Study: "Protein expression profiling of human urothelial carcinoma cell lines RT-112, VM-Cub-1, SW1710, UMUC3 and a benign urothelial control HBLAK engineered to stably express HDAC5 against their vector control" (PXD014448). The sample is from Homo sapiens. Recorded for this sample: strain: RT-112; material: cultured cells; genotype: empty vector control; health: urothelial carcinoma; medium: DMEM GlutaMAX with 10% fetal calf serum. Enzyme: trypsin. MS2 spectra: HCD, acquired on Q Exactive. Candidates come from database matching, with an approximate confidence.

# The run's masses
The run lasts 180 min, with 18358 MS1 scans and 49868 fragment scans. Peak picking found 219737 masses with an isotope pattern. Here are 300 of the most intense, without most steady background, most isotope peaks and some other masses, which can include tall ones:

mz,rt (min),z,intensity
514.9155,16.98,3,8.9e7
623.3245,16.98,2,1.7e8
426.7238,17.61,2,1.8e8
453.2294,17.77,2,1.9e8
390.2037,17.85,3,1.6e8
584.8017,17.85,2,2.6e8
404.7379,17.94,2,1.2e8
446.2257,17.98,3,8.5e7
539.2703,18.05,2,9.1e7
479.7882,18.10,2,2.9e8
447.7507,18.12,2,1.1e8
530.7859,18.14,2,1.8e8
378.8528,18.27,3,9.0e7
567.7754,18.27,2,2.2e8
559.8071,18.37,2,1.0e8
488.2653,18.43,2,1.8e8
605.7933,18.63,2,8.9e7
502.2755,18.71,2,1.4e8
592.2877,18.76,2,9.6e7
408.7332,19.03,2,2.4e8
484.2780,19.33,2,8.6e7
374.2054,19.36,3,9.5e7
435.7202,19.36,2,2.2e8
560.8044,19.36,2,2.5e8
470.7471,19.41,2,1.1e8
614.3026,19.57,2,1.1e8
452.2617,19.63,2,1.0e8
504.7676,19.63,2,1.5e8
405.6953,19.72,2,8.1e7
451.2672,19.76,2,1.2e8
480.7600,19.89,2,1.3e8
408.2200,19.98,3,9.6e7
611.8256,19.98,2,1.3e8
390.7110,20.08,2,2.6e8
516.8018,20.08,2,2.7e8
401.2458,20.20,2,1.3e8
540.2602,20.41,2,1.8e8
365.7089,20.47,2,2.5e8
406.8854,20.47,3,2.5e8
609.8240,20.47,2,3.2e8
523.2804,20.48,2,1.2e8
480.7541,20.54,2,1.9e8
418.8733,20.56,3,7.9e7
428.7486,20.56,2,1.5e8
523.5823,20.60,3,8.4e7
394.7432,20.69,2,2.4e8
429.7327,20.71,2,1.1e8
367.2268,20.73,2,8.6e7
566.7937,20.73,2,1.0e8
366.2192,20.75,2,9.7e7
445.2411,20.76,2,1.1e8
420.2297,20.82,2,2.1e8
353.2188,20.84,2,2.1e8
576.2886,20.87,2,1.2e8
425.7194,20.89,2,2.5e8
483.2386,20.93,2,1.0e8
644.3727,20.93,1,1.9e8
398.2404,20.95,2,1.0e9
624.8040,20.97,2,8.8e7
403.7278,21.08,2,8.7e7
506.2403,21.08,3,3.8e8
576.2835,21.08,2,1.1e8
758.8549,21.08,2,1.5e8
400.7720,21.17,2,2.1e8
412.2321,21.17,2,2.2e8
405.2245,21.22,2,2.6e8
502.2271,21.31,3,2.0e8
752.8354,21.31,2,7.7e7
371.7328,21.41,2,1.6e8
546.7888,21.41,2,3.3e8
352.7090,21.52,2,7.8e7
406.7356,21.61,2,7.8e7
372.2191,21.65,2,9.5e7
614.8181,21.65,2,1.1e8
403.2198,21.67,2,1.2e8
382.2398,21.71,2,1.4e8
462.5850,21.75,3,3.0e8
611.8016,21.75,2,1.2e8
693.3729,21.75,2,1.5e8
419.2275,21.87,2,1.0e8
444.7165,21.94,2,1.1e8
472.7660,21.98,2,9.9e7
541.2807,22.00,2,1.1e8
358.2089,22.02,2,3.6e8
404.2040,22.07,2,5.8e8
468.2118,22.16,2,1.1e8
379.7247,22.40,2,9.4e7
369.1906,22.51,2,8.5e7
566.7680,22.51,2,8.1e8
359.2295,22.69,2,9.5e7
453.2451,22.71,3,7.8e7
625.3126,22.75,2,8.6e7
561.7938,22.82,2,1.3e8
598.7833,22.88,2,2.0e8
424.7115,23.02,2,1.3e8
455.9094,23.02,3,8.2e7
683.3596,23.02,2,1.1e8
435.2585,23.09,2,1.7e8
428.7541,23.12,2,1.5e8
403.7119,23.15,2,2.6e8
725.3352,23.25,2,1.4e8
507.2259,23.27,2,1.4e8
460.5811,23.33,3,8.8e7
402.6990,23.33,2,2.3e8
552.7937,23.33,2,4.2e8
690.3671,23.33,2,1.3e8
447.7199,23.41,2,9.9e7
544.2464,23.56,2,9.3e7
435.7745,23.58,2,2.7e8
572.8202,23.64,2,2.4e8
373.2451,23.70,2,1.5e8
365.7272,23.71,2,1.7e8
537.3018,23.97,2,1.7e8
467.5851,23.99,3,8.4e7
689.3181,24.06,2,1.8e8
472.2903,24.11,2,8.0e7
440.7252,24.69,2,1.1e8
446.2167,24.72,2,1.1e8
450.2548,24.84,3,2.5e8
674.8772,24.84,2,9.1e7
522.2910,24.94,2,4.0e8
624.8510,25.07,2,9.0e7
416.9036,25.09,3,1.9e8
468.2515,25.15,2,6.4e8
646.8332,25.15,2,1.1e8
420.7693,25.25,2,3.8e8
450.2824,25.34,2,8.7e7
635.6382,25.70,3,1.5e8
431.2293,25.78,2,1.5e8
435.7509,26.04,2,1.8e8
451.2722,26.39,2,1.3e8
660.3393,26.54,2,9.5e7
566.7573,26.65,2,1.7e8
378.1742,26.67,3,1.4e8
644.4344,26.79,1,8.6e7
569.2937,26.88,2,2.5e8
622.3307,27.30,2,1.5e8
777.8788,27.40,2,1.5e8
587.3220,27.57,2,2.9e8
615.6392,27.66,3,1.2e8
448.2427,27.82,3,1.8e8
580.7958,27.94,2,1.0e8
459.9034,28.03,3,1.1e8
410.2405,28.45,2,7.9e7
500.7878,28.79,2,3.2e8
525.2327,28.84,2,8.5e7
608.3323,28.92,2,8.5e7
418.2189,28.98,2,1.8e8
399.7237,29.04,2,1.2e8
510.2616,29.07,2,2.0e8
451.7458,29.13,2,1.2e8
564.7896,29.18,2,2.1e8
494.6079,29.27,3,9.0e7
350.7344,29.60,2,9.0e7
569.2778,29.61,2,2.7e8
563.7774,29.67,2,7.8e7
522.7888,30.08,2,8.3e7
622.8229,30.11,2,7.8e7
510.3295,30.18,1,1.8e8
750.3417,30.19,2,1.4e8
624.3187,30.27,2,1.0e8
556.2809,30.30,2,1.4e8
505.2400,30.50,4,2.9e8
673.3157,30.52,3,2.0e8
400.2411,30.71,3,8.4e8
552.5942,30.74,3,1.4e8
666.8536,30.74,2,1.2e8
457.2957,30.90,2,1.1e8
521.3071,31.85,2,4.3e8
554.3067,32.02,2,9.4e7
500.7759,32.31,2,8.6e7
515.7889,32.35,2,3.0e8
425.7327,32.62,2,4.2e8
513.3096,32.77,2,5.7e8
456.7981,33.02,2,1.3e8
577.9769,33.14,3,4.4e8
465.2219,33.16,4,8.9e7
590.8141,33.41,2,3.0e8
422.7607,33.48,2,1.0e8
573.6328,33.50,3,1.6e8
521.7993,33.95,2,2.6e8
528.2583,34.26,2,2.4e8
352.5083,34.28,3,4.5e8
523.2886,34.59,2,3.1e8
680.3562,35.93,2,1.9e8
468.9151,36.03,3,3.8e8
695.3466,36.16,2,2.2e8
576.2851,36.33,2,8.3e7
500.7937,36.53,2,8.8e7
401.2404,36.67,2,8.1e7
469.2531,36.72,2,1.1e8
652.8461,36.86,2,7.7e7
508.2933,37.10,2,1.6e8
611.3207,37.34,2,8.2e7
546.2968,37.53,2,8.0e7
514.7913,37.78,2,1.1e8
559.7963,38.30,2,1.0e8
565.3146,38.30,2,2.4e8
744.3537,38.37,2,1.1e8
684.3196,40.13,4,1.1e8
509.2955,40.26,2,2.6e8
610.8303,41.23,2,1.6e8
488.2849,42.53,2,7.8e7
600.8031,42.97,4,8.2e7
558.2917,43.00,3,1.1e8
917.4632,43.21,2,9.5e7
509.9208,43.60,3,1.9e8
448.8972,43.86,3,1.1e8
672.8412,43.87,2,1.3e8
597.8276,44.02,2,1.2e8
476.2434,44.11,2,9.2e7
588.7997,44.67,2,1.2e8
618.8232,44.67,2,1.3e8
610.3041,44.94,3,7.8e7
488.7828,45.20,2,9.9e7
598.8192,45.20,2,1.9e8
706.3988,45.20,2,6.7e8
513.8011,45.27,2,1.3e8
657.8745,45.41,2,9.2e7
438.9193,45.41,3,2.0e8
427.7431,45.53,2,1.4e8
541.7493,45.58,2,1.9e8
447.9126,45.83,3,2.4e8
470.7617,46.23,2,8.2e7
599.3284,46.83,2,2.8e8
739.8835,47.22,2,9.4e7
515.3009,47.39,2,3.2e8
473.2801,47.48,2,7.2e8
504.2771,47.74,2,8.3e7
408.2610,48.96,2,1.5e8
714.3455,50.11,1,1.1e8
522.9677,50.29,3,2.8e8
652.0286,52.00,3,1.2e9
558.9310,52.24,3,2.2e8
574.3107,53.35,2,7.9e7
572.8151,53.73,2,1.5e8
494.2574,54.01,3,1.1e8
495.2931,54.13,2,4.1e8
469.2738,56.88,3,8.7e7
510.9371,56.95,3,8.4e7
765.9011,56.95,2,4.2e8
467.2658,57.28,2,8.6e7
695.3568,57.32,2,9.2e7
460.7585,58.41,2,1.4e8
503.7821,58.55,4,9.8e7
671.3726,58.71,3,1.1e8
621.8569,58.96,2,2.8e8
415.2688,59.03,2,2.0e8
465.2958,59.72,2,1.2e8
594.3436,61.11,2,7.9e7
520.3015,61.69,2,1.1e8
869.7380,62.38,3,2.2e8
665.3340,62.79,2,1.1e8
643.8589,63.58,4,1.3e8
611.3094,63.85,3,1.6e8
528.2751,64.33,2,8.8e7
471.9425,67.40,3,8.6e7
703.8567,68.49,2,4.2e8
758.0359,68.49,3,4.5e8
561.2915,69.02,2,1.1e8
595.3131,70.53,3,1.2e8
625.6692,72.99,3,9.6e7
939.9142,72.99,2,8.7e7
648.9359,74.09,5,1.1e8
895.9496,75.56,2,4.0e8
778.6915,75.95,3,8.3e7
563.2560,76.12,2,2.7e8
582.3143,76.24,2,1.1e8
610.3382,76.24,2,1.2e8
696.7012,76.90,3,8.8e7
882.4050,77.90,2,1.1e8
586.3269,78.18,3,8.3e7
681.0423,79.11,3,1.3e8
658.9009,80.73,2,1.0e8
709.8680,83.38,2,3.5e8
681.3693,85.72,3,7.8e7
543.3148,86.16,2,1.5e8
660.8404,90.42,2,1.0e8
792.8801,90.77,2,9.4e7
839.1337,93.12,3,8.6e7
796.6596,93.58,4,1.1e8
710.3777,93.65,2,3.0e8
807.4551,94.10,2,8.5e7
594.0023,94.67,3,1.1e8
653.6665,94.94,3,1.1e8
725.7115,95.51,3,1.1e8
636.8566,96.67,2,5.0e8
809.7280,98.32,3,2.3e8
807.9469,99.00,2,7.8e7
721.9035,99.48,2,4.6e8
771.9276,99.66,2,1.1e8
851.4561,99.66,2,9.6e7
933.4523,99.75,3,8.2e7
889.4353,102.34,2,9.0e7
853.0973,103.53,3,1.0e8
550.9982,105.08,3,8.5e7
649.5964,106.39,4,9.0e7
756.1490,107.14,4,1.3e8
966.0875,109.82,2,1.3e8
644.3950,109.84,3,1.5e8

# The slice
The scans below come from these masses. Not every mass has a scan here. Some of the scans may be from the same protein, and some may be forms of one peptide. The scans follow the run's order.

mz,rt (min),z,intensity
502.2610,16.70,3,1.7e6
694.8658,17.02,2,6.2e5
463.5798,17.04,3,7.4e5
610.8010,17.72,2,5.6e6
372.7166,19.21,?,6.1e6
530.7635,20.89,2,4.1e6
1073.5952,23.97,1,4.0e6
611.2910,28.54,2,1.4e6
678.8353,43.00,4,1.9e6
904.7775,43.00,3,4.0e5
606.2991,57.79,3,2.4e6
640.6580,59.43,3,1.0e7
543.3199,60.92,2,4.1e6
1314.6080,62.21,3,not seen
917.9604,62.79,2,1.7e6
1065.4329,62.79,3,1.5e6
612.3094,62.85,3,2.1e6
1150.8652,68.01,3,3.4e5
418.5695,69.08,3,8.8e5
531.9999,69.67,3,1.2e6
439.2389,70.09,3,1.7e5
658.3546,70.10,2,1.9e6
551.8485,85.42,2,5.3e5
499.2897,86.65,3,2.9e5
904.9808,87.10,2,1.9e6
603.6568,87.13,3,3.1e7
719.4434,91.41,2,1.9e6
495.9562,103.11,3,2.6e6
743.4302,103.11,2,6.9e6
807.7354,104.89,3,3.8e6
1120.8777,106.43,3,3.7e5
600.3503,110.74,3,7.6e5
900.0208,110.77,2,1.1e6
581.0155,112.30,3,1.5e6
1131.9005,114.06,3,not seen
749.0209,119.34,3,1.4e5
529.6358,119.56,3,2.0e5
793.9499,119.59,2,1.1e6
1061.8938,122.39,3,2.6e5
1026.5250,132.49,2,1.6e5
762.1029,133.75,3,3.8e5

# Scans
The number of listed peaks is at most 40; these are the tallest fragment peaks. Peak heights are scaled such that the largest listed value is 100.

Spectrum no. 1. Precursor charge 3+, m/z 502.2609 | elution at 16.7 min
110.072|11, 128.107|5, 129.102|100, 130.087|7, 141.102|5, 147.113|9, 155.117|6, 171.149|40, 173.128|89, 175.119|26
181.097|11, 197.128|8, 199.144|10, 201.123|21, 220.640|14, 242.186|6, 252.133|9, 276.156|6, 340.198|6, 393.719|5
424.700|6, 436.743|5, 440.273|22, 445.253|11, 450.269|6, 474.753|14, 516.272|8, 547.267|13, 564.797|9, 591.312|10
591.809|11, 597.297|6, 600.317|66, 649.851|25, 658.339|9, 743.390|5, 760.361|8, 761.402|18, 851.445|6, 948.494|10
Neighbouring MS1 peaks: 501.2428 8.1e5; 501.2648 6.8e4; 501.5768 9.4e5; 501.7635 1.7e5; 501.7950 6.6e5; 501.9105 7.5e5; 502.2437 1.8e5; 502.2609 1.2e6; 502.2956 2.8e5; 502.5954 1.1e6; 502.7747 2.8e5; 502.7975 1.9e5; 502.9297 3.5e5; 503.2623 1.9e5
ID: TVAPM[+57.0215]PPAQDHKR, unlikely
Source protein: Trifunctional purine biosynthetic protein adenosine-3 (GART, P22102), if the peptide is right
Peaks accounted for: imm. H (110.072); a2 (173.128); y1 (175.119); b2 (201.123); y3(2+) (220.640); y3 (440.273); y8(2+) (474.753); y7 (851.445); y8 (948.494)

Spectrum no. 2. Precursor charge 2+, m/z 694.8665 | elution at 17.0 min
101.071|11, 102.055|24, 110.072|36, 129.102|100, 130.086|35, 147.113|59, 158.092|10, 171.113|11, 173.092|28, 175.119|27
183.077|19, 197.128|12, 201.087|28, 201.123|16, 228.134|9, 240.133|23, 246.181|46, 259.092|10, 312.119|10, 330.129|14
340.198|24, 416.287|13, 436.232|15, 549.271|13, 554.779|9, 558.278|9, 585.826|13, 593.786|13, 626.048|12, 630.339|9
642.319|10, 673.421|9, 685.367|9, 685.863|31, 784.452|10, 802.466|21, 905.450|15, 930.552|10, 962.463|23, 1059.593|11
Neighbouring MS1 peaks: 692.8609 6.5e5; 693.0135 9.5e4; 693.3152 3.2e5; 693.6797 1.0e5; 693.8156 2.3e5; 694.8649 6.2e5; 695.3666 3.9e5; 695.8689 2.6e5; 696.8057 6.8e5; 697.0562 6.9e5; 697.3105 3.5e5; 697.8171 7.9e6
ID: EAEEKEKEGIVK, confident
Source protein: FACT complex subunit SPT16 (SUPT16H, Q9Y5B9)
Peaks accounted for: a1 (102.055); y1-H2O (129.102); y1-NH3 (130.086); y1 (147.113); int GI (171.113); a2 (173.092); b2-H2O (183.077); b2 (201.087); y2 (246.181); int EE (259.092); b3-H2O (312.119); b3 (330.129); y4 (416.287); y10-H2O(2+) (585.826); y11(2+) (630.339); y6 (673.421); precursor-H2O(2+) (685.863); y7-H2O (784.452); y7 (802.466); y8 (930.552); y9 (1059.593)

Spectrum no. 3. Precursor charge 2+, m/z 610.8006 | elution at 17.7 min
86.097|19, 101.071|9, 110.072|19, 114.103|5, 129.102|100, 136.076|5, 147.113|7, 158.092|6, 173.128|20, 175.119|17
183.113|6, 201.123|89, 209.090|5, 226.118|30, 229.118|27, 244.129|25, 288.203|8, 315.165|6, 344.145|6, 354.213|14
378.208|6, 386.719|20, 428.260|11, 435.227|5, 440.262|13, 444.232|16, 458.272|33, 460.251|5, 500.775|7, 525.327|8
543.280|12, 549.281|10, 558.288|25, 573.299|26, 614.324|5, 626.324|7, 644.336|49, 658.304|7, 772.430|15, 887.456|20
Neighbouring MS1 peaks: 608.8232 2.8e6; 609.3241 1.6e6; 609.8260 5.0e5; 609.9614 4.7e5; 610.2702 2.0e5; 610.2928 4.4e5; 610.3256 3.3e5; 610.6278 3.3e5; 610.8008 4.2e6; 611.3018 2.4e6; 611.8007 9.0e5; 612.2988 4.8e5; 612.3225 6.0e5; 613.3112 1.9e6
ID: DLDKADSM[+57.0215]IR, likely
Source protein: Plectin (PLEC, Q15149), if the peptide is right
Peaks accounted for: imm. L/I (86.097); y1-NH3 (158.092); y1 (175.119); a2 (201.123); b2 (229.118); y2 (288.203); int DKA (315.165); b3 (344.145); b5 (543.280); b6 (658.304)

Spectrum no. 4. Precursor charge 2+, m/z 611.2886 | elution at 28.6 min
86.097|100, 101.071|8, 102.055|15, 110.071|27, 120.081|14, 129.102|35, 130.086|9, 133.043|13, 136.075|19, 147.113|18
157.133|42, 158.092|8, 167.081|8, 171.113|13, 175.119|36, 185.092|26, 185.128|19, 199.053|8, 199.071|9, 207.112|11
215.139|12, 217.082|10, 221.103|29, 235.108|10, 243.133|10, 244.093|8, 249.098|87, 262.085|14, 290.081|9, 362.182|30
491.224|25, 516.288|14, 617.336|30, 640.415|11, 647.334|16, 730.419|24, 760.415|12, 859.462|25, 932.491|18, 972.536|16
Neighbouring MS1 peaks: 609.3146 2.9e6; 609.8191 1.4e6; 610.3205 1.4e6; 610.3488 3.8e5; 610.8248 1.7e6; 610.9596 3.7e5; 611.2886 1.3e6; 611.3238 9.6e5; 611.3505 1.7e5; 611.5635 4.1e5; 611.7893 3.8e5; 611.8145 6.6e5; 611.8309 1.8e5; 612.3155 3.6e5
ID: C[+57.0215]ESSGWQVIR, possible
Source protein: Adhesion G-protein coupled receptor F1 (ADGRF1, Q5T601), if the peptide is right
Peaks accounted for: imm. L/I (86.097); imm. Q (101.071); imm. E (102.055); a1 (133.043); y1-NH3 (158.092); y1 (175.119); a2 (262.085); b2 (290.081); y8 (932.491)

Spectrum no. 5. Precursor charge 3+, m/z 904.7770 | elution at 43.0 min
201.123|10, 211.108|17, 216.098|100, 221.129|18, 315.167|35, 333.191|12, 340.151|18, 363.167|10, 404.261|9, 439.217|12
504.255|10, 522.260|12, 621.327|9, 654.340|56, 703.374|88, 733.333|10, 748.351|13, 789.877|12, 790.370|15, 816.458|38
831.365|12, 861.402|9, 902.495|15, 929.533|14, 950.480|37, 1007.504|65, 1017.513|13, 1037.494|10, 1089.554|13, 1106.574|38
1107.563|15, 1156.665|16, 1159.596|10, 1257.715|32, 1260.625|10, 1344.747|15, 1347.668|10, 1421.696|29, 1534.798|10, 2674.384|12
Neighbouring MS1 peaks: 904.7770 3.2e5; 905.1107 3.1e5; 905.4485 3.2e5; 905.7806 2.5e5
ID: [-17.0265]-QVEVTVHKGDEC[+57.0215]QLVGPAQPSHWK, probable
Source protein: Plectin (PLEC, Q15149)
Peaks accounted for: b2 (211.108); y2 (333.191); b3 (340.151); b4 (439.217); y9(2+) (504.255); b5-H2O (522.260); b6-H2O (621.327); y5 (654.340); y8 (950.480); y9 (1007.504); y18(2+) (1037.494); y10-NH3 (1089.554); y10 (1106.574)

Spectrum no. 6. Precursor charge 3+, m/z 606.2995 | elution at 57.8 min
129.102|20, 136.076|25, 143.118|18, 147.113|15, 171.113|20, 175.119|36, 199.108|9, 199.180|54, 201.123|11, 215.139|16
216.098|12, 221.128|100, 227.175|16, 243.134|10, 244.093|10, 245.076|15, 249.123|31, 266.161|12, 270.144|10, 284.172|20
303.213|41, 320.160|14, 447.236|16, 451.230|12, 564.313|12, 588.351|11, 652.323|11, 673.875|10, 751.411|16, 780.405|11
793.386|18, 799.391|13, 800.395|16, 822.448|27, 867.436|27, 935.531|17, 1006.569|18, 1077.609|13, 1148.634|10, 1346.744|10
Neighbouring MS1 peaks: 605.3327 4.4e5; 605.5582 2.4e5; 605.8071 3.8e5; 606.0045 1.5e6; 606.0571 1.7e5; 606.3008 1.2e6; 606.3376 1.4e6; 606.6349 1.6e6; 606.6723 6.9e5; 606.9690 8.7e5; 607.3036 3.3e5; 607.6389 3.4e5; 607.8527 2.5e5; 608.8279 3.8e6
ID: TFAVDETSVSGYIYHK, probable
Source protein: Regulator of nonsense transcripts 1 (UPF1, Q92900)
Peaks accounted for: y1-H2O (129.102); imm. Y (136.076); y1 (147.113); a2 (221.128); b2 (249.123); y2-H2O (266.161); y2 (284.172); b3 (320.160); y3 (447.236); y6 (780.405); y7 (867.436)

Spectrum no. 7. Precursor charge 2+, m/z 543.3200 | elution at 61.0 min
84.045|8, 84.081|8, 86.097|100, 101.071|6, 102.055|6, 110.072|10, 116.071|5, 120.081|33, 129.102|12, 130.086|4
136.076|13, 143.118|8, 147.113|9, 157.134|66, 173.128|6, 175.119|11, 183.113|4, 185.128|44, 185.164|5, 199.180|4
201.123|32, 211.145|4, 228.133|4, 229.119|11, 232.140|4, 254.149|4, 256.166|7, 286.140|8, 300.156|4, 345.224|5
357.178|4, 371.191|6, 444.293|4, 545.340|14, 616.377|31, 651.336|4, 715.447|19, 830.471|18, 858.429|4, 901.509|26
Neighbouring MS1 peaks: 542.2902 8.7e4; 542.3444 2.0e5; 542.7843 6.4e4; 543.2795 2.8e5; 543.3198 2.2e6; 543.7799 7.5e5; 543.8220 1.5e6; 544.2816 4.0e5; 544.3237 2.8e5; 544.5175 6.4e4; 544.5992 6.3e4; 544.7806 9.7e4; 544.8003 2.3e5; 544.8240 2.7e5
ID: ALADVATVLGR, confident
Source protein: Nicastrin (NCSTN, Q92542)
Peaks accounted for: imm. L/I (86.097); a2 (157.134); int TV-CO (173.128); y1 (175.119); int TV-H2O (183.113); b2 (185.128); int TV (201.123); y2 (232.140); b3 (256.166); int ADV (286.140); int LAD (300.156); y3 (345.224); int ADVA (357.178); b4 (371.191); y4 (444.293); y5 (545.340); y6 (616.377); y7 (715.447); y8 (830.471); y9 (901.509)

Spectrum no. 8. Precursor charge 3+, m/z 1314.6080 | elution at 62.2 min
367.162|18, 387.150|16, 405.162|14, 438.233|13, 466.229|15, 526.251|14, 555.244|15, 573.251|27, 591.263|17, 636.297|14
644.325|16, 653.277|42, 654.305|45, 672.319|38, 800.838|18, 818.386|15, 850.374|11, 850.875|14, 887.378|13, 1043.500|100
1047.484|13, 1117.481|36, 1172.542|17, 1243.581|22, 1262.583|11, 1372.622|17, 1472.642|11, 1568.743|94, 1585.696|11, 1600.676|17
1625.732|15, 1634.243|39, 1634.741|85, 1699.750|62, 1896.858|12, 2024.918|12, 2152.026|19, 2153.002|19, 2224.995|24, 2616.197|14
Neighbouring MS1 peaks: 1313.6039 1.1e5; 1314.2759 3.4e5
ID: no peptide assigned

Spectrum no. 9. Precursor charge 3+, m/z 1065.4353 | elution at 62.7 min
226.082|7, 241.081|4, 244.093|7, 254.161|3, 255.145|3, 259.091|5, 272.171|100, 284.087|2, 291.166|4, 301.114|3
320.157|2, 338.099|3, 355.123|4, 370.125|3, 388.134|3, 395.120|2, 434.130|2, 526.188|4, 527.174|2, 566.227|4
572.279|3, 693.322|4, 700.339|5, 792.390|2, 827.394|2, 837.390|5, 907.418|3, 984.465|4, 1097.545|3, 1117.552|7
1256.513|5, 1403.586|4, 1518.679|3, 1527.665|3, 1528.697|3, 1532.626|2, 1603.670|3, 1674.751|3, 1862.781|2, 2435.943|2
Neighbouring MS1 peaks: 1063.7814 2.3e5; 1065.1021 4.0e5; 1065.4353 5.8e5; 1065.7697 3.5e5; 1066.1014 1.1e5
ID: none found
Seems to contain ions of: ENENGEEEEEEAEFGEEDLFHQQGDPR, 3+, precursor 1064.77. Ions: b2 (244.093); y2 (272.171); y5 (572.279); y6 (700.339); y7 (837.390); y8 (984.465); y9 (1097.545); y14 (1674.751)

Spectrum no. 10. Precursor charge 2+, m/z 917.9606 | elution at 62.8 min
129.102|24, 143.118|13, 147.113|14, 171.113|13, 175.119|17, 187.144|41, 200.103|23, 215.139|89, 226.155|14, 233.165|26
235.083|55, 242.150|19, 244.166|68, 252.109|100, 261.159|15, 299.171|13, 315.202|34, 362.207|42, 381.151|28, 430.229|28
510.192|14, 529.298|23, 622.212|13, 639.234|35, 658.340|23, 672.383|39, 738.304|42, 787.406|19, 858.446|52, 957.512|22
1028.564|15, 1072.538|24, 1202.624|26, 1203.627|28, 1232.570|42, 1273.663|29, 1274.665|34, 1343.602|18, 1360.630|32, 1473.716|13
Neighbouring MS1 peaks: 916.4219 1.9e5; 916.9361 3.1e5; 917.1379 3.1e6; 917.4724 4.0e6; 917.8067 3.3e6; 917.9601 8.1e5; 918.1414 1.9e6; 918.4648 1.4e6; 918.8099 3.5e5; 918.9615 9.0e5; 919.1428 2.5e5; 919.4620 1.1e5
ID: TLFIQC[+57.0215]DVADQQQLR, confident
Source protein: 15-hydroxyprostaglandin dehydrogenase [NAD(+)] (HPGD, P15428)
Peaks accounted for: y1 (175.119); a2 (187.144); b2 (215.139); b3 (362.207); y5 (672.383); y6 (787.406); y7 (858.446); y8 (957.512); y9 (1072.538); y10 (1232.570); y11-NH3 (1343.602); y11 (1360.630); y12 (1473.716)

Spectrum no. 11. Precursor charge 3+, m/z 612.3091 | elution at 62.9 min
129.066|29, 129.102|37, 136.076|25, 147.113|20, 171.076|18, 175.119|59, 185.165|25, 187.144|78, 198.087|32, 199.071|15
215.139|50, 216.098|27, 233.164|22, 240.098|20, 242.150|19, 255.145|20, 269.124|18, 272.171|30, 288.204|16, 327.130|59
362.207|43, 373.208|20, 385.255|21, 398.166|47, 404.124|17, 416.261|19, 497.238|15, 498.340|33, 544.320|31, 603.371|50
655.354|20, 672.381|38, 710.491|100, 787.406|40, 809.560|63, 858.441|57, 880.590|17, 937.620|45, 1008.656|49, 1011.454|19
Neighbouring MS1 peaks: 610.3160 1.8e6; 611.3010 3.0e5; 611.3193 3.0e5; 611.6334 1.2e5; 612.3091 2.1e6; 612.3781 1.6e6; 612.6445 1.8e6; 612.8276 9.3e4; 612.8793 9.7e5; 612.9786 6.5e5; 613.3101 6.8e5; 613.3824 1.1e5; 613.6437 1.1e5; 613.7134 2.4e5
The same neutral mass as scan 10, in a different charge state and at about the same time. The peaks in common include that scan's b2, b3, y1, y5, y6 and y7.
ID: TLFIQC[+57.0215]DVADQQQLR, confident
Source protein: 15-hydroxyprostaglandin dehydrogenase [NAD(+)] (HPGD, P15428)
Peaks accounted for: y1 (175.119); a2 (187.144); b2 (215.139); y2 (288.204); b3 (362.207); int QC[+57.0215]D (404.124); y3 (416.261); y4 (544.320); y5-NH3 (655.354); y5 (672.381); y6 (787.406); y7 (858.441)

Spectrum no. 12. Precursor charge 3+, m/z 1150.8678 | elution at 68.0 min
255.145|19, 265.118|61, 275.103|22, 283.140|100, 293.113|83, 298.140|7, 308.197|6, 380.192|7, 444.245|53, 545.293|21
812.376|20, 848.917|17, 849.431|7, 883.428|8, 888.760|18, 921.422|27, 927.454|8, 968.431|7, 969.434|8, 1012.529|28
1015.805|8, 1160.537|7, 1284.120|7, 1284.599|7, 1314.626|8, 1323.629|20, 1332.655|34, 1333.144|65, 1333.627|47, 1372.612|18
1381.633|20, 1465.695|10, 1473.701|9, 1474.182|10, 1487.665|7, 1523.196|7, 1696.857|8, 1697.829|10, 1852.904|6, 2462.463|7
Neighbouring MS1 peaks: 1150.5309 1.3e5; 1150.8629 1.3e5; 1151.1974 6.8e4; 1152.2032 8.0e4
ID: LPYVTMGSGSLAAMAVFEDKFRPDMEEEEAK isolated at M+2, possible
Source protein: Proteasome subunit beta type-7 (PSMB7, Q99436), if the peptide is right
Peaks accounted for: y13(2+) (812.376); b8 (849.431); b24-NH3(2+) (1284.120); y25(2+) (1372.612); b17 (1696.857)

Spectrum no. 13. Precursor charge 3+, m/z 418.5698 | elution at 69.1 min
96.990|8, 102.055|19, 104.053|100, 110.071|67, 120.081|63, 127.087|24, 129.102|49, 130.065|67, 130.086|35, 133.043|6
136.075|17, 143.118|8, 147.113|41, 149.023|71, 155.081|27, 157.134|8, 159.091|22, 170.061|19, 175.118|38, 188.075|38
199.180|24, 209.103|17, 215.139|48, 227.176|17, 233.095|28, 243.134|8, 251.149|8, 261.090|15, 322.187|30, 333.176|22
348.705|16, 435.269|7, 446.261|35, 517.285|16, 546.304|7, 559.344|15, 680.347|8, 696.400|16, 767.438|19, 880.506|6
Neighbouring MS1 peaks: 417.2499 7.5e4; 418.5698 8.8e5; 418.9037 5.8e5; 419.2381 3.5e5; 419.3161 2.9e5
ID: MELLAHLLGEK, confident
Source protein: Glutathione S-transferase kappa 1 (GSTK1, Q9Y2Q3)
Peaks accounted for: imm. E (102.055); imm. M (104.053); imm. H (110.071); y1-H2O (129.102); y1-NH3 (130.086); y1 (147.113); a2 (233.095); b2 (261.090); int LAH (322.187); y3 (333.176); y6(2+) (348.705); int LLAH (435.269); y4 (446.261); y5 (559.344); y6 (696.400); y7 (767.438)

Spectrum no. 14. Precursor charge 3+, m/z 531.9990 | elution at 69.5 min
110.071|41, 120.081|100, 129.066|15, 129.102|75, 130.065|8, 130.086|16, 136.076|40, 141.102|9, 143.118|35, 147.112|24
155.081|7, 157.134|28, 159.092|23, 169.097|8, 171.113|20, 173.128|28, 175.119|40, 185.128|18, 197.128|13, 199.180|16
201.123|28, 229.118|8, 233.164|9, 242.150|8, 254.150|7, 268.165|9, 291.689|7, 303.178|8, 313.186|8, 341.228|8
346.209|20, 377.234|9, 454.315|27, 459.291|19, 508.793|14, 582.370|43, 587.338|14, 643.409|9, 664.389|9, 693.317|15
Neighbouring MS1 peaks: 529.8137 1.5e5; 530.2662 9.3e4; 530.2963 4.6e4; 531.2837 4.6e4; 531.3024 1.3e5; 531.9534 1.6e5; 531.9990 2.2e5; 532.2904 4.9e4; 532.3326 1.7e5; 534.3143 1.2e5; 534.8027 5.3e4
ID: RLAIQLGAQALLGAAK, probable
Source protein: Pyrroline-5-carboxylate reductase 2 (PYCR2, Q96C36)
Peaks accounted for: y1-H2O (129.102); y1-NH3 (130.086); y1 (147.112); y2-NH3 (201.123); int LGA (242.150); b5(2+) (291.689); int AIQ (313.186); b3 (341.228); y4 (346.209); b4 (454.315); y5 (459.291); b5 (582.370); y7 (643.409)

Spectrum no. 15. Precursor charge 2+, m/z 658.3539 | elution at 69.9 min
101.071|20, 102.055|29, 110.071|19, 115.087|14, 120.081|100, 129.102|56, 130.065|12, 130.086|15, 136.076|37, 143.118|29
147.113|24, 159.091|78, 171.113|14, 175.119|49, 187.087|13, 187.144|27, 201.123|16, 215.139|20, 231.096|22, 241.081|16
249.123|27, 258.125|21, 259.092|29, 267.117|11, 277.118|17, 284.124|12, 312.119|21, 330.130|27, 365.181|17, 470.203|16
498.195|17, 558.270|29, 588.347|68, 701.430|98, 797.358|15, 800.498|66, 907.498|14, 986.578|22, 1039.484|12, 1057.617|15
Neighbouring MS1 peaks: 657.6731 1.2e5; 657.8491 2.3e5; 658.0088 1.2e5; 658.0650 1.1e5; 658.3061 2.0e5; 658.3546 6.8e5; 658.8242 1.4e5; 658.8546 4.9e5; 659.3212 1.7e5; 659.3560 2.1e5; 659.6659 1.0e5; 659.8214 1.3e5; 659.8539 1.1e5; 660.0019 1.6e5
ID: EEAWVIGSVVAR, confident
Source protein: Trifunctional purine biosynthetic protein adenosine-3 (GART, P22102)
Peaks accounted for: a1 (102.055); int IG-CO (143.118); imm. W (159.091); int IG (171.113); y1 (175.119); a2 (231.096); b2-H2O (241.081); int AW (258.125); b2 (259.092); b3-H2O (312.119); b3 (330.130); b4-H2O (498.195); y6 (588.347); y7 (701.430); y8 (800.498); y9 (986.578); y10 (1057.617)

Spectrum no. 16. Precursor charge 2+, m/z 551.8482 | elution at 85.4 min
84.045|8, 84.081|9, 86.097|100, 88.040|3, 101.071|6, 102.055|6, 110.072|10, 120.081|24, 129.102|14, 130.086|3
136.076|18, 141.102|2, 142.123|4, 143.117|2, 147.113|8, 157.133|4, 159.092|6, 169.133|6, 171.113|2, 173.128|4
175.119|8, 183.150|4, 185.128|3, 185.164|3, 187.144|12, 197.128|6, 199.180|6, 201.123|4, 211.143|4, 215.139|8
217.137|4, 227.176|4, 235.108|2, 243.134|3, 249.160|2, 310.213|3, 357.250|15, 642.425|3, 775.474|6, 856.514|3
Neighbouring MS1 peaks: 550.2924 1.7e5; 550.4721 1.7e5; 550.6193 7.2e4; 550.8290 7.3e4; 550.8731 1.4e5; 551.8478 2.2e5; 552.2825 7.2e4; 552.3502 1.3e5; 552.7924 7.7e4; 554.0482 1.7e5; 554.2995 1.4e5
ID: ITIAAYLPLK, probable
Source protein: Nuclear pore membrane glycoprotein 210 (NUP210, Q8TEM1)
Peaks accounted for: imm. K-NH3 (84.081); imm. L/I (86.097); y1-H2O (129.102); y1-NH3 (130.086); imm. Y (136.076); y1 (147.113); int IA-CO (157.133); int LP-CO (183.150); int IA (185.128); a2 (187.144); b2-H2O (197.128); int LP (211.143); b2 (215.139); int AY (235.108); b3-H2O (310.213); y3 (357.250); y7 (775.474)

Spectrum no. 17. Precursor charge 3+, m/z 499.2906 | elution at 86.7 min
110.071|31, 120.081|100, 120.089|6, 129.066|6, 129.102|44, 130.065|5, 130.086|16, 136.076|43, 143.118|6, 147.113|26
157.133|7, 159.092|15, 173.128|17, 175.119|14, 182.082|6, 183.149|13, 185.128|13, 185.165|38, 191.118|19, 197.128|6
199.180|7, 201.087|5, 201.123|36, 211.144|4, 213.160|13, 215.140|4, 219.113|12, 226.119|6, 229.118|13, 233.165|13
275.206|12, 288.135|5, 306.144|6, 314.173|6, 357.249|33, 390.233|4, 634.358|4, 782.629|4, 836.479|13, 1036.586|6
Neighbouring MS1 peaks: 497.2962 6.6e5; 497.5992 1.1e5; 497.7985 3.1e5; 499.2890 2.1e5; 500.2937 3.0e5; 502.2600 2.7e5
ID: GAIAFSLGYLLDKK, probable
Source protein: Sodium/hydrogen exchanger 1 (SLC9A1, P19634)
Peaks accounted for: imm. F (120.081); b2 (129.066); y1-H2O (129.102); y1-NH3 (130.086); imm. Y (136.076); y1 (147.113); y2 (275.206); int AFS-H2O (288.135); int AFS (306.144); y3 (390.233); y7 (836.479); y9 (1036.586)

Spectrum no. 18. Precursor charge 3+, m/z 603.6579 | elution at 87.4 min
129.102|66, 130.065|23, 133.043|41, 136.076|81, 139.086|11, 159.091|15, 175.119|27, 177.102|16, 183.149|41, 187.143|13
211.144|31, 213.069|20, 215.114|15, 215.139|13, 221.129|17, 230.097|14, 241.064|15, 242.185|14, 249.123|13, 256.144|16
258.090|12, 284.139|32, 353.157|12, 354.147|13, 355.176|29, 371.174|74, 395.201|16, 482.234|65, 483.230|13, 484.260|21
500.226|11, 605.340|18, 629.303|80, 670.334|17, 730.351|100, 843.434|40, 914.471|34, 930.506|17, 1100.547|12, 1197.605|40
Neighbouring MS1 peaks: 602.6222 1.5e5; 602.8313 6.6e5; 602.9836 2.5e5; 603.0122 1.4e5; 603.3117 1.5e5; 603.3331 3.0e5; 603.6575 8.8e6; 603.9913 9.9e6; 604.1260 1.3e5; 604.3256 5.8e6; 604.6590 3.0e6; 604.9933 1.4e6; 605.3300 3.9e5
ID: C[+57.0215]PLLKPWALTFSYGR, confident
Source protein: Fructose-bisphosphate aldolase A (ALDOA, P04075)
Peaks accounted for: a1 (133.043); imm. Y (136.076); imm. W (159.091); y1 (175.119); int PL-CO (183.149); int LT-CO (187.143); int PL (211.144); y2-NH3 (215.114); int LT (215.139); int TF-CO (221.129); a2 (230.097); int LK (242.185); int TF (249.123); int PW-CO (256.144); b2 (258.090); int PW (284.139); int PWA (355.176); b3 (371.174); y3 (395.201); y4 (482.234); b4 (484.260); y5 (629.303); y6 (730.351); y7 (843.434); y8 (914.471); y9 (1100.547); y10 (1197.605)

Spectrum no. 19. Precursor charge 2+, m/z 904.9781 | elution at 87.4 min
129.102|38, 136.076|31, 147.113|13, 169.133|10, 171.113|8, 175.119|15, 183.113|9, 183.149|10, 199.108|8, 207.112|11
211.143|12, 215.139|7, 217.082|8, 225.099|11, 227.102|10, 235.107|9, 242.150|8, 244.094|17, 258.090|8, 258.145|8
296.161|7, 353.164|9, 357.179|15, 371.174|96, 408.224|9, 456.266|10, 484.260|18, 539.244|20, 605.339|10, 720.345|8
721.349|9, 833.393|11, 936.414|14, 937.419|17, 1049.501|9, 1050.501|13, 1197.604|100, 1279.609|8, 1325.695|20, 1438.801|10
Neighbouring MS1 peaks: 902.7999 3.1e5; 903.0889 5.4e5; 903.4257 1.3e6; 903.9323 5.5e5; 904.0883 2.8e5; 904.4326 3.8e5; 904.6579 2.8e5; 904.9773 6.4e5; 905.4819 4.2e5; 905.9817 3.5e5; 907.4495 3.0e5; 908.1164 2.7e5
Same neutral mass as scan 18, in a different charge state and at about the same time. The peaks in common include scan 18's b2, b3, b4, y1 and y10.
ID: C[+57.0215]PLLKPWALTFSYGR, probable
Source protein: Fructose-bisphosphate aldolase A (ALDOA, P04075)
Peaks accounted for: imm. Y (136.076); y1 (175.119); int PL-CO (183.149); int FS-CO (207.112); int PL (211.143); int LT (215.139); int FS (235.107); b2 (258.090); b3-H2O (353.164); b3 (371.174); a4 (456.266); b4 (484.260); y10 (1197.604); y11 (1325.695); y12 (1438.801)

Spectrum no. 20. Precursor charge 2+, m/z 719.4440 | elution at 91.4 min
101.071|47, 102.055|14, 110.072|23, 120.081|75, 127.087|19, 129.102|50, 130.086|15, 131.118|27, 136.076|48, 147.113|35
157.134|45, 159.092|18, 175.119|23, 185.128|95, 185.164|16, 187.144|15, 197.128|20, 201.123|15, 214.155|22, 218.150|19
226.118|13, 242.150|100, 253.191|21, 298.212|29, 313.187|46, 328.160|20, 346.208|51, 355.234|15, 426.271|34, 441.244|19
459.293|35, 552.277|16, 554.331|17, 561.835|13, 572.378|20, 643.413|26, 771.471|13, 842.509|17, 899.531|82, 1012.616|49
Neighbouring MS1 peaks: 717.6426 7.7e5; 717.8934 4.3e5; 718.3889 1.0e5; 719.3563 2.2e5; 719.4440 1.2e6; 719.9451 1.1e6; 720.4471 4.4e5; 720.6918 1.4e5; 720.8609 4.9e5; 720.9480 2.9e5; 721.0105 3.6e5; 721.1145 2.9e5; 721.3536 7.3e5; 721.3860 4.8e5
Relative to scan 14, the neutral mass is about 156.10 Da lighter. Recurring here: scan 14's y1, y4, y5 and y7. Moved by the same mass: scan 14's b3 to 185.128 (b2 here), b4 to 298.212 (b3 here), b5 to 426.271 (b4 here).
ID: LAIQLGAQALLGAAK, confident
Source protein: Pyrroline-5-carboxylate reductase 2 (PYCR2, Q96C36)
Peaks accounted for: imm. Q (101.071); y1-H2O (129.102); y1-NH3 (130.086); y1 (147.113); a2 (157.134); b2 (185.128); y2-NH3 (201.123); int IQ-CO (214.155); y2 (218.150); int IQ (242.150); b3 (298.212); int AIQ (313.187); int GAQA (328.160); y4 (346.208); int IQL (355.234); b4 (426.271); y5 (459.293); y6 (572.378); y7 (643.413); y8 (771.471); y9 (842.509); y10 (899.531); y11 (1012.616)

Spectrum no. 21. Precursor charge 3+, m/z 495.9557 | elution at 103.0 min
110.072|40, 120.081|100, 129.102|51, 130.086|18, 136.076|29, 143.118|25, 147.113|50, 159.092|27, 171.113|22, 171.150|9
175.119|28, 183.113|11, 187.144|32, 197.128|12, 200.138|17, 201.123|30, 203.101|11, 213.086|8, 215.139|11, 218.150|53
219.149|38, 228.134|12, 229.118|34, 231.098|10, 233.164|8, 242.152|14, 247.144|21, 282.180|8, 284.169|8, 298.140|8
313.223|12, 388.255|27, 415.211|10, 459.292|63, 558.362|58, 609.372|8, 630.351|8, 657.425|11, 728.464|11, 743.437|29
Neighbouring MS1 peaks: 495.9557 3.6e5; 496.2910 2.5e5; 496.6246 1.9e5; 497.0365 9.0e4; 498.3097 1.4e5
ID: LDLSVTEAVVAGIAK, confident
Source protein: Trifunctional purine biosynthetic protein adenosine-3 (GART, P22102)
Peaks accounted for: y1-H2O (129.102); y1-NH3 (130.086); y1 (147.113); y2-H2O (200.138); a2 (201.123); y2 (218.150); int VAG (228.134); b2 (229.118); int AGI (242.152); y3-H2O (313.223); y4 (388.255); y5 (459.292); y6 (558.362); y7 (657.425); y8 (728.464)

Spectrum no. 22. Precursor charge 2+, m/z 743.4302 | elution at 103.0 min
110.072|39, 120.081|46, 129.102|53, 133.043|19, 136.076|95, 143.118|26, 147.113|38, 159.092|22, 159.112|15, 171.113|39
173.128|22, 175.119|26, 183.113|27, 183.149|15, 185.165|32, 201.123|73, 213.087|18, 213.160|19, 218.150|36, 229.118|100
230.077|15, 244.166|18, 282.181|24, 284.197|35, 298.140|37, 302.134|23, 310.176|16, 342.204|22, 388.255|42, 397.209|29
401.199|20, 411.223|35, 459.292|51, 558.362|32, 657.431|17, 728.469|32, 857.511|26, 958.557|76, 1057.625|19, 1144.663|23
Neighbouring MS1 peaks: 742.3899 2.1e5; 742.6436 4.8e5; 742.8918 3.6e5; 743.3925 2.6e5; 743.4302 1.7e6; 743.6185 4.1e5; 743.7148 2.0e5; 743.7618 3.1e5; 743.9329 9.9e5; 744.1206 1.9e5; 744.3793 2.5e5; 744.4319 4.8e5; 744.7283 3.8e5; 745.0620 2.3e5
Same neutral mass as scan 21, in a different charge state and at about the same time. The peaks in common include scan 21's b2, y1, y2, y4, y5, y6, y7 and y8.
ID: LDLSVTEAVVAGIAK, confident
Source protein: Trifunctional purine biosynthetic protein adenosine-3 (GART, P22102)
Peaks accounted for: y1-H2O (129.102); int AV-CO (143.118); y1 (147.113); int AV (171.113); a2 (201.123); y2 (218.150); b2 (229.118); int TEA (302.134); b3 (342.204); y4 (388.255); b4-H2O (411.223); y5 (459.292); y6 (558.362); y7 (657.431); y8 (728.469); y9 (857.511); y10 (958.557); y11 (1057.625); y12 (1144.663)

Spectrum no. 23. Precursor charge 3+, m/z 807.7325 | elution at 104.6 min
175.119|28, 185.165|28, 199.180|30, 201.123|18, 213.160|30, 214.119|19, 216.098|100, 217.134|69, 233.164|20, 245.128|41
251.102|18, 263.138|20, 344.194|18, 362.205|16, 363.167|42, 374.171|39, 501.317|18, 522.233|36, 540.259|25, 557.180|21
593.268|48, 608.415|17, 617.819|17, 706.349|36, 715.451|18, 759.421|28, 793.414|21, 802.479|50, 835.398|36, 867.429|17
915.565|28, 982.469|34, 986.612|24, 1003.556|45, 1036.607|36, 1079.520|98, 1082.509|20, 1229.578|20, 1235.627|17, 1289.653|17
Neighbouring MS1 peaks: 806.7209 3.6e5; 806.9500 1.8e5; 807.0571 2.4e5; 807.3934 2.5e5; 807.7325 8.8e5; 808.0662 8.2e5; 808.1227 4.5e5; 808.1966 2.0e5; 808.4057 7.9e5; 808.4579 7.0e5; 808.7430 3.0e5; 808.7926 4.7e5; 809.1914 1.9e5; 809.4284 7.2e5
ID: TNFIEADKYFLPFELAC[+57.0215]QSK, confident
Source protein: Brefeldin A-inhibited guanine nucleotide-exchange protein 1 (ARFGEF1, Q9Y6D6)
Peaks accounted for: b2 (216.098); int PF-CO (217.134); int PF (245.128); y3-H2O (344.194); y3 (362.205); b3 (363.167); int PFE (374.171); y4 (522.233); y9(2+) (540.259); y5 (593.268); y6 (706.349); y7 (835.398); y8 (982.469); y9 (1079.520); b9 (1082.509); b10 (1229.578)

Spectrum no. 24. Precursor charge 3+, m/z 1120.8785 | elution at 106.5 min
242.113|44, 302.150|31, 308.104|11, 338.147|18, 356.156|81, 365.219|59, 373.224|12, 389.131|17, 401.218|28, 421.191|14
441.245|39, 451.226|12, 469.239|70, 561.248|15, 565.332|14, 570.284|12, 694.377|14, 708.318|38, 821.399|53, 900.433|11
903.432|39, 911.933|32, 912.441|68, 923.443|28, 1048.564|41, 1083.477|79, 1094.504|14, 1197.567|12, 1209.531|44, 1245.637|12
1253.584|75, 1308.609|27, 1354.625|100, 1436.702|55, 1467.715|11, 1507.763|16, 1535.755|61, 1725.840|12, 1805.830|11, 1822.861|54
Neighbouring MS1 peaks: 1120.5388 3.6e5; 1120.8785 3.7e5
ID: KVPGFVC[+57.0215]FISADDVPGSNITGIC[+57.0215]NDETVFAK isolated at M+3, probable
Source protein: Xanthine dehydrogenase/oxidase (XDH, P47989)
Peaks accounted for: int PGS (242.113); int PGF (302.150); int C[+57.0215]F (308.104); int PGSN (356.156); y3 (365.219); int SADD (389.131); int VPGF (401.218); int C[+57.0215]FI (421.191); int PGSNI (469.239); int PGFVC[+57.0215] (561.248); y5 (565.332); int PGSNIT (570.284); y6 (694.377); int PGFVC[+57.0215]F (708.318); y17-NH3(2+) (903.432); y17(2+) (911.933); y17(2+) 13C (912.441); y8 (923.443); b9 (1048.564); y9 (1083.477); y11 (1253.584); y12 (1354.625); b13 (1436.702); y13 (1467.715); a14 (1507.763); b14 (1535.755); y17-NH3 (1805.830); y17 (1822.861)

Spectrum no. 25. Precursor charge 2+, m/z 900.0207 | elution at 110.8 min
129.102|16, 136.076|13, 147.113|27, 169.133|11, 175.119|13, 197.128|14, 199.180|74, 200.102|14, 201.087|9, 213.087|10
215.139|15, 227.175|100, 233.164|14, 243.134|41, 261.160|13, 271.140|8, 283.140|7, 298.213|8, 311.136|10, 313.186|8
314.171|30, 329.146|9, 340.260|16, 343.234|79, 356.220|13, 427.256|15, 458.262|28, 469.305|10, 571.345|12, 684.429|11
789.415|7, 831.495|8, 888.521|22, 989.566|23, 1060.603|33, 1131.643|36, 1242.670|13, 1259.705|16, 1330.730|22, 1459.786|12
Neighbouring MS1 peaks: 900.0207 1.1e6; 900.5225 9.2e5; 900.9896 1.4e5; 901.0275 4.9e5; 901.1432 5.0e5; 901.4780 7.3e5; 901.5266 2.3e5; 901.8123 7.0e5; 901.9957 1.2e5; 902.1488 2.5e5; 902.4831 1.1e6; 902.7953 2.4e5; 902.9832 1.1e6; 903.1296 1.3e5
ID: LLLEAQAATGFLLDPVK, confident
Source protein: Plectin (PLEC, Q15149)
Peaks accounted for: y1-H2O (129.102); y1 (147.113); int PV-CO (169.133); int PV (197.128); a2 (199.180); int AQ (200.102); int EA (201.087); int DP (213.087); int LE-CO (215.139); b2 (227.175); int FL-CO (233.164); int LE (243.134); int FL (261.160); int AQA (271.140); int EAQ-H2O (311.136); int LEA (314.171); int EAQ (329.146); b3 (340.260); y3 (343.234); int LLE (356.220); int LLEA (427.256); y4 (458.262); b4 (469.305); y5 (571.345); y6 (684.429); y7 (831.495); y8 (888.521); y9 (989.566); y10 (1060.603); y11 (1131.643); y12-NH3 (1242.670); y12 (1259.705); y13 (1330.730); y14 (1459.786)

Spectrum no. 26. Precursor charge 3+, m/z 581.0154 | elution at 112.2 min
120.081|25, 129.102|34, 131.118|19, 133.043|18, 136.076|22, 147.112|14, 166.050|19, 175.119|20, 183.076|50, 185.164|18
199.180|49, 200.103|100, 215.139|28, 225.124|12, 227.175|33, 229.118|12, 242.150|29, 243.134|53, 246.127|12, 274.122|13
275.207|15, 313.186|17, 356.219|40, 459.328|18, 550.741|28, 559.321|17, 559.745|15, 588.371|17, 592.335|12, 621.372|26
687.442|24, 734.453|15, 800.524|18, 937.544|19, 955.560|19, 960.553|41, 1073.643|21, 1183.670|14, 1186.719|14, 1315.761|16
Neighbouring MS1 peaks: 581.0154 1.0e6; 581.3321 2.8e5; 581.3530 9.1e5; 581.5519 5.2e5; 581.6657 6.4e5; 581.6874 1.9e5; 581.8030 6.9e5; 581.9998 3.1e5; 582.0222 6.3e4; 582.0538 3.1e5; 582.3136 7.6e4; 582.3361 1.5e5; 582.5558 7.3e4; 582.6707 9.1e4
ID: AQIIELLC[+57.0215]IVEALKK, confident
Source protein: CD2-associated protein (CD2AP, Q9Y5K6)
Peaks accounted for: y1-H2O (129.102); imm. C(cam) (133.043); y1 (147.112); b2-NH3 (183.076); b2 (200.103); y2 (275.207); b3 (313.186); int IIE (356.219); y4 (459.328); y5 (588.371); y6 (687.442); y7 (800.524); y8 (960.553); y9 (1073.643); y10 (1186.719); y11 (1315.761)

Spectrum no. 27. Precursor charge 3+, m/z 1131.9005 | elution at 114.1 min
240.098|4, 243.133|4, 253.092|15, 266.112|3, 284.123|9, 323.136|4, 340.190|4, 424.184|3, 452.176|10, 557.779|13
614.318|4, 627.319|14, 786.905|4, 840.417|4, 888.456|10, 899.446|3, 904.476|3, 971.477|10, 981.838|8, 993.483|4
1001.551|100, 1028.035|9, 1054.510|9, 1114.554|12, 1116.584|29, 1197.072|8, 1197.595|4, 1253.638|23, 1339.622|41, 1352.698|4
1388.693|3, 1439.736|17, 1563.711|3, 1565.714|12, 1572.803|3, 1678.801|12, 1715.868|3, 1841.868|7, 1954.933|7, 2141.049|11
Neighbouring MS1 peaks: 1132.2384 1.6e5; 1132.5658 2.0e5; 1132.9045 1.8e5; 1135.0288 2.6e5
ID: [-17.0265]-QGPGEPPPRPDLDPELYLSVHDPAGALQAAFR, probable
Source protein: Tapasin (TAPBP, O15533)
Peaks accounted for: int EL (243.133); int HD (253.092); b3 (266.112); int PGE (284.123); b4 (323.136); a5 (424.184); b5 (452.176); y12(2+) (627.319); b9 (899.446); y10 (1001.551); y19(2+) (1028.035); y11 (1116.584); b22(2+) (1197.072); y12 (1253.638); b13 (1339.622); y13 (1352.698); y14 (1439.736); b15 (1565.714); b16 (1678.801); y16 (1715.868); b17 (1841.868); b18 (1954.933); b20 (2141.049)

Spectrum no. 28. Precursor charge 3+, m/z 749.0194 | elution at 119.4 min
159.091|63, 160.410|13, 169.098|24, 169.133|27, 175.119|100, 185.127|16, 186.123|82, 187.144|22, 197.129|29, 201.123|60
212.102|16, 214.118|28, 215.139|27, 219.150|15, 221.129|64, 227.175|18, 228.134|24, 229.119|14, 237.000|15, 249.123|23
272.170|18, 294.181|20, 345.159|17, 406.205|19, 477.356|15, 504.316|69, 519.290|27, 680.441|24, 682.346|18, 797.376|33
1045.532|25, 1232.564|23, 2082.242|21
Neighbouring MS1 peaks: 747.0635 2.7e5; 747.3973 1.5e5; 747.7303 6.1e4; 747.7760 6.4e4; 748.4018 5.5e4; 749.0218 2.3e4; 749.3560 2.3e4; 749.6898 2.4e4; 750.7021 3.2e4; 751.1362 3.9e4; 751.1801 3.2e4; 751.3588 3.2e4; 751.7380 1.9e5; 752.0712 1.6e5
ID: NVMFVFFQGETFDYIGSSR isolated at M+1, probable
Source protein: Nicastrin (NCSTN, Q92542)
Peaks accounted for: y1 (175.119); a2 (186.123); b2 (214.118); b3 (345.159); y4 (406.205); y5 (519.290); y6 (682.346); y7 (797.376)

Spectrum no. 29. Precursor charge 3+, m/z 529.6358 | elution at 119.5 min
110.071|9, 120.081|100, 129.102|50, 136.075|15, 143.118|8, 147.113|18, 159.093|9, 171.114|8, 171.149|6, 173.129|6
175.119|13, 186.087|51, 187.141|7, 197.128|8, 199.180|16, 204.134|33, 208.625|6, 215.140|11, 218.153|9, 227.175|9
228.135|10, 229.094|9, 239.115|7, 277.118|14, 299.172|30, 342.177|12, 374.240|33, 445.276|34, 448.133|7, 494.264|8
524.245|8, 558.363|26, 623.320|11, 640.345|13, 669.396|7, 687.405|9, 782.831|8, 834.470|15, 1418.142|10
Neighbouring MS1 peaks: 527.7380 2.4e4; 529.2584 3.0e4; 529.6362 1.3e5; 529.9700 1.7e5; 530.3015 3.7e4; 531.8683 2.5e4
ID: ANLINNIFELAGLGK, confident
Source protein: Leucyl-cystinyl aminopeptidase (LNPEP, Q9UIQ6)
Peaks accounted for: imm. F (120.081); y1-H2O (129.102); int GL-CO (143.118); y1 (147.113); int GL (171.114); b2 (186.087); int LI-CO (199.180); y2 (204.134); int LI (227.175); int NL (228.135); int NN (229.094); int FE (277.118); b3 (299.172); int INN (342.177); y4 (374.240); y5 (445.276); y6 (558.363); b6-NH3 (623.320); b6 (640.345); y7-H2O (669.396); y7 (687.405); y8 (834.470)

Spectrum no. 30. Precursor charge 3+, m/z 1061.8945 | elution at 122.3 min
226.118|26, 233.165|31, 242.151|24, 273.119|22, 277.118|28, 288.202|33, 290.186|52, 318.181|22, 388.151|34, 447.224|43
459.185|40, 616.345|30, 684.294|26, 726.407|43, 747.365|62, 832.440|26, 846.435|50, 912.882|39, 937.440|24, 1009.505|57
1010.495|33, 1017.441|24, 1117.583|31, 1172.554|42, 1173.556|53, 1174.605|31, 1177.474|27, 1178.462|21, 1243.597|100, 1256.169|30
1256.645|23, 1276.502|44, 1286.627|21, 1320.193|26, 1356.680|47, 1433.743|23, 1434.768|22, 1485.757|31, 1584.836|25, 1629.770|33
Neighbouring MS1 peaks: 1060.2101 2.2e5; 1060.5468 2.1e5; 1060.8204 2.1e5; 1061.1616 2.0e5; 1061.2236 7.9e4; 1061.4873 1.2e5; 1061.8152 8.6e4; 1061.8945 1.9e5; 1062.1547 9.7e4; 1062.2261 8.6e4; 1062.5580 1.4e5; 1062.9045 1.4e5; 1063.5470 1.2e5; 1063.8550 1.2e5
ID: [+57.0215]-FLEVQYLTGGLIEPDTPGRVPLDEALQR, unlikely
Source protein: Plectin (PLEC, Q15149), if the peptide is right
Peaks accounted for: a2 (290.186); b2 (318.181); b3 (447.224); y5 (616.345); y13(2+) (726.407); y15(2+) (832.440); y21(2+) (1117.583); y26(2+) (1433.743); y13-NH3 (1434.768)

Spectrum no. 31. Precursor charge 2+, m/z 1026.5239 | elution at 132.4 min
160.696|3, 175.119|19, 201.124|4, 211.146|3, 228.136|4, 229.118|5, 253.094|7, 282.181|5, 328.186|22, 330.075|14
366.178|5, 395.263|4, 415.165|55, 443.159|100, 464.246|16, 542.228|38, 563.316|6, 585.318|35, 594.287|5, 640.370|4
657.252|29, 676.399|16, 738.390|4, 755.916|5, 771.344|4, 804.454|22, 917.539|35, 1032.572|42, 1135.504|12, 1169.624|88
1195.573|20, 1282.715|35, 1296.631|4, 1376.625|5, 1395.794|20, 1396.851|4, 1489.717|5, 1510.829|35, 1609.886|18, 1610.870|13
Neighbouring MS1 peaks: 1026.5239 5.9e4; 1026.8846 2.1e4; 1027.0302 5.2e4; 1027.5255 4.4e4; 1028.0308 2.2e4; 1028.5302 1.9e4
ID: C[+39.9949]DAIVDLIHDIQIVSTTR, likely
Source protein: Nuclear pore membrane glycoprotein 210 (NUP210, Q8TEM1), if the peptide is right
Peaks accounted for: y1 (175.119); int DL-CO (201.124); int DL (229.118); int HD (253.094); int IVD (328.186); b3 (330.075); int IHD (366.178); a4 (415.165); b4 (443.159); y4 (464.246); b5 (542.228); y5 (563.316); y10(2+) (585.318); b6 (657.252); y6 (676.399); y13(2+) (755.916); y7 (804.454); y8 (917.539); y9 (1032.572); b10 (1135.504); y10 (1169.624); y11 (1282.715); y12 (1395.794); b13 (1489.717); y13 (1510.829); y14 (1609.886)

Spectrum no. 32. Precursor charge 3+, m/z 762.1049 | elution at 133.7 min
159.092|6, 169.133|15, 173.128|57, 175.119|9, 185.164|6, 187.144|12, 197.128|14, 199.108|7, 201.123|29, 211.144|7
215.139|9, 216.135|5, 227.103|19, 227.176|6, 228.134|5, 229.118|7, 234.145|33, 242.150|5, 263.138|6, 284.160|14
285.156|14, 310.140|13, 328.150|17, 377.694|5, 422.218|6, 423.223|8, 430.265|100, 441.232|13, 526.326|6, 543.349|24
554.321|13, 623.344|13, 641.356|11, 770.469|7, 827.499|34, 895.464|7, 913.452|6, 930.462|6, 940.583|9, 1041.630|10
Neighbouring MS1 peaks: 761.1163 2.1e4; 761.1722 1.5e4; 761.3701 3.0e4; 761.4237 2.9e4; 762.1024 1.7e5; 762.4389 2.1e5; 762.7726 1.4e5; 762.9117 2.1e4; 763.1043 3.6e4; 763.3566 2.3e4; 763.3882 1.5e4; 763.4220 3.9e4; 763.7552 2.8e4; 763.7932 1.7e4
ID: SLPETIISMASLTLGNILPVSK, probable
Source protein: Adhesion G-protein coupled receptor F1 (ADGRF1, Q5T601)
Peaks accounted for: int PV-CO (169.133); a2 (173.128); int TI-CO (187.144); int PV (197.128); int PE-CO (199.108); b2 (201.123); int LP (211.144); int TI (215.139); y2-H2O (216.135); int PE (227.103); int II (227.176); int NI (228.134); y2 (234.145); int PVS (284.160); int LGN (285.156); int PET-H2O (310.140); int PET (328.150); y4 (430.265); int LPET (441.232); y5-NH3 (526.326); y5 (543.349); int PETII (554.321); b6-H2O (623.344); b6 (641.356); y8 (827.499); y9 (940.583); y10 (1041.630)

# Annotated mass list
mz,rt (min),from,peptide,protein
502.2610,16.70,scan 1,TVAPM[+57.0215]PPAQDHKR (only a guess),"GART, if the peptide is right"
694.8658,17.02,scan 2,EAEEKEKEGIVK,SUPT16H
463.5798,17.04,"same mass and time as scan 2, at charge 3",EAEEKEKEGIVK,SUPT16H
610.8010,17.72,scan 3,DLDKADSM[+57.0215]IR (uncertain),"PLEC, if the peptide is right"
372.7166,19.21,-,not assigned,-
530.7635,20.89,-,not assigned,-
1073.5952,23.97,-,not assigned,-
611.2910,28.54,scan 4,C[+57.0215]ESSGWQVIR (uncertain),"ADGRF1, if the peptide is right"
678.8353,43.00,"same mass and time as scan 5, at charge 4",[-17.0265]-QVEVTVHKGDEC[+57.0215]QLVGPAQPSHWK,PLEC
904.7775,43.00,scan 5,[-17.0265]-QVEVTVHKGDEC[+57.0215]QLVGPAQPSHWK,PLEC
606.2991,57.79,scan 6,TFAVDETSVSGYIYHK,UPF1
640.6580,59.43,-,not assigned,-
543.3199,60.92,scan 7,ALADVATVLGR,NCSTN
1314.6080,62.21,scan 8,not assigned,-
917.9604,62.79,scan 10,TLFIQC[+57.0215]DVADQQQLR,HPGD
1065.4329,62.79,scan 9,not assigned,-
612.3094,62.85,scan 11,TLFIQC[+57.0215]DVADQQQLR,HPGD
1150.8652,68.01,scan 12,LPYVTMGSGSLAAMAVFEDKFRPDMEEEEAK isolated at M+2 (uncertain),"PSMB7, if the peptide is right"
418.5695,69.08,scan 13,MELLAHLLGEK,GSTK1
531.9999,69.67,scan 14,RLAIQLGAQALLGAAK,PYCR2
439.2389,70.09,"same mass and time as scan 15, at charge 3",EEAWVIGSVVAR,GART
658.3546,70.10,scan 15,EEAWVIGSVVAR,GART
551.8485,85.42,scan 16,ITIAAYLPLK,NUP210
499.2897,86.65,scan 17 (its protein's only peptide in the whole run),GAIAFSLGYLLDKK,SLC9A1 (rests on one peptide)
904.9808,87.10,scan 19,C[+57.0215]PLLKPWALTFSYGR,ALDOA
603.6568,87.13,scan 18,C[+57.0215]PLLKPWALTFSYGR,ALDOA
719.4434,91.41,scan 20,LAIQLGAQALLGAAK,PYCR2
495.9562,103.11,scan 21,LDLSVTEAVVAGIAK,GART
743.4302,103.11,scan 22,LDLSVTEAVVAGIAK,GART
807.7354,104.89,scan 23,TNFIEADKYFLPFELAC[+57.0215]QSK,ARFGEF1
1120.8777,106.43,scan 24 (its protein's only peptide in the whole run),KVPGFVC[+57.0215]FISADDVPGSNITGIC[+57.0215]NDETVFAK isolated at M+3,XDH (rests on one peptide)
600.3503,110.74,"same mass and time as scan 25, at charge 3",LLLEAQAATGFLLDPVK,PLEC
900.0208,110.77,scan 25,LLLEAQAATGFLLDPVK,PLEC
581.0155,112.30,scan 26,AQIIELLC[+57.0215]IVEALKK,CD2AP
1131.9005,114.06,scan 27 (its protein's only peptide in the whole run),[-17.0265]-QGPGEPPPRPDLDPELYLSVHDPAGALQAAFR,TAPBP (rests on one peptide)
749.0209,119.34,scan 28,NVMFVFFQGETFDYIGSSR isolated at M+1,NCSTN
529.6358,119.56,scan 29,ANLINNIFELAGLGK,LNPEP
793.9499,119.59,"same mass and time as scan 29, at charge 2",ANLINNIFELAGLGK,LNPEP
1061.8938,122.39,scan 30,[+57.0215]-FLEVQYLTGGLIEPDTPGRVPLDEALQR (only a guess),"PLEC, if the peptide is right"
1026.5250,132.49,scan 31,C[+39.9949]DAIVDLIHDIQIVSTTR (uncertain),"NUP210, if the peptide is right"
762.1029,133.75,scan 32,SLPETIISMASLTLGNILPVSK,ADGRF1

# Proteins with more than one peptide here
- Scans 5 and 25: 2 peptides of Plectin (PLEC, Q15149). These scans cover residues 954-977 and 3859-3875 of its 4684 residues. Scans 3 and 30 may belong here too.
- Scans 7 and 28: 2 peptides of Nicastrin (NCSTN, Q92542). These scans cover residues 324-342 and 486-496 of its 709 residues.
- Scans 14 and 20: 2 peptides of Pyrroline-5-carboxylate reductase 2 (PYCR2, Q96C36). These scans cover residues 200-215 of its 320 residues.
- Scans 15, 21 and 22: 2 peptides of Trifunctional purine biosynthetic protein adenosine-3 (GART, P22102). These scans cover residues 543-557 and 758-769 of its 1010 residues. Scan 1 may belong here too.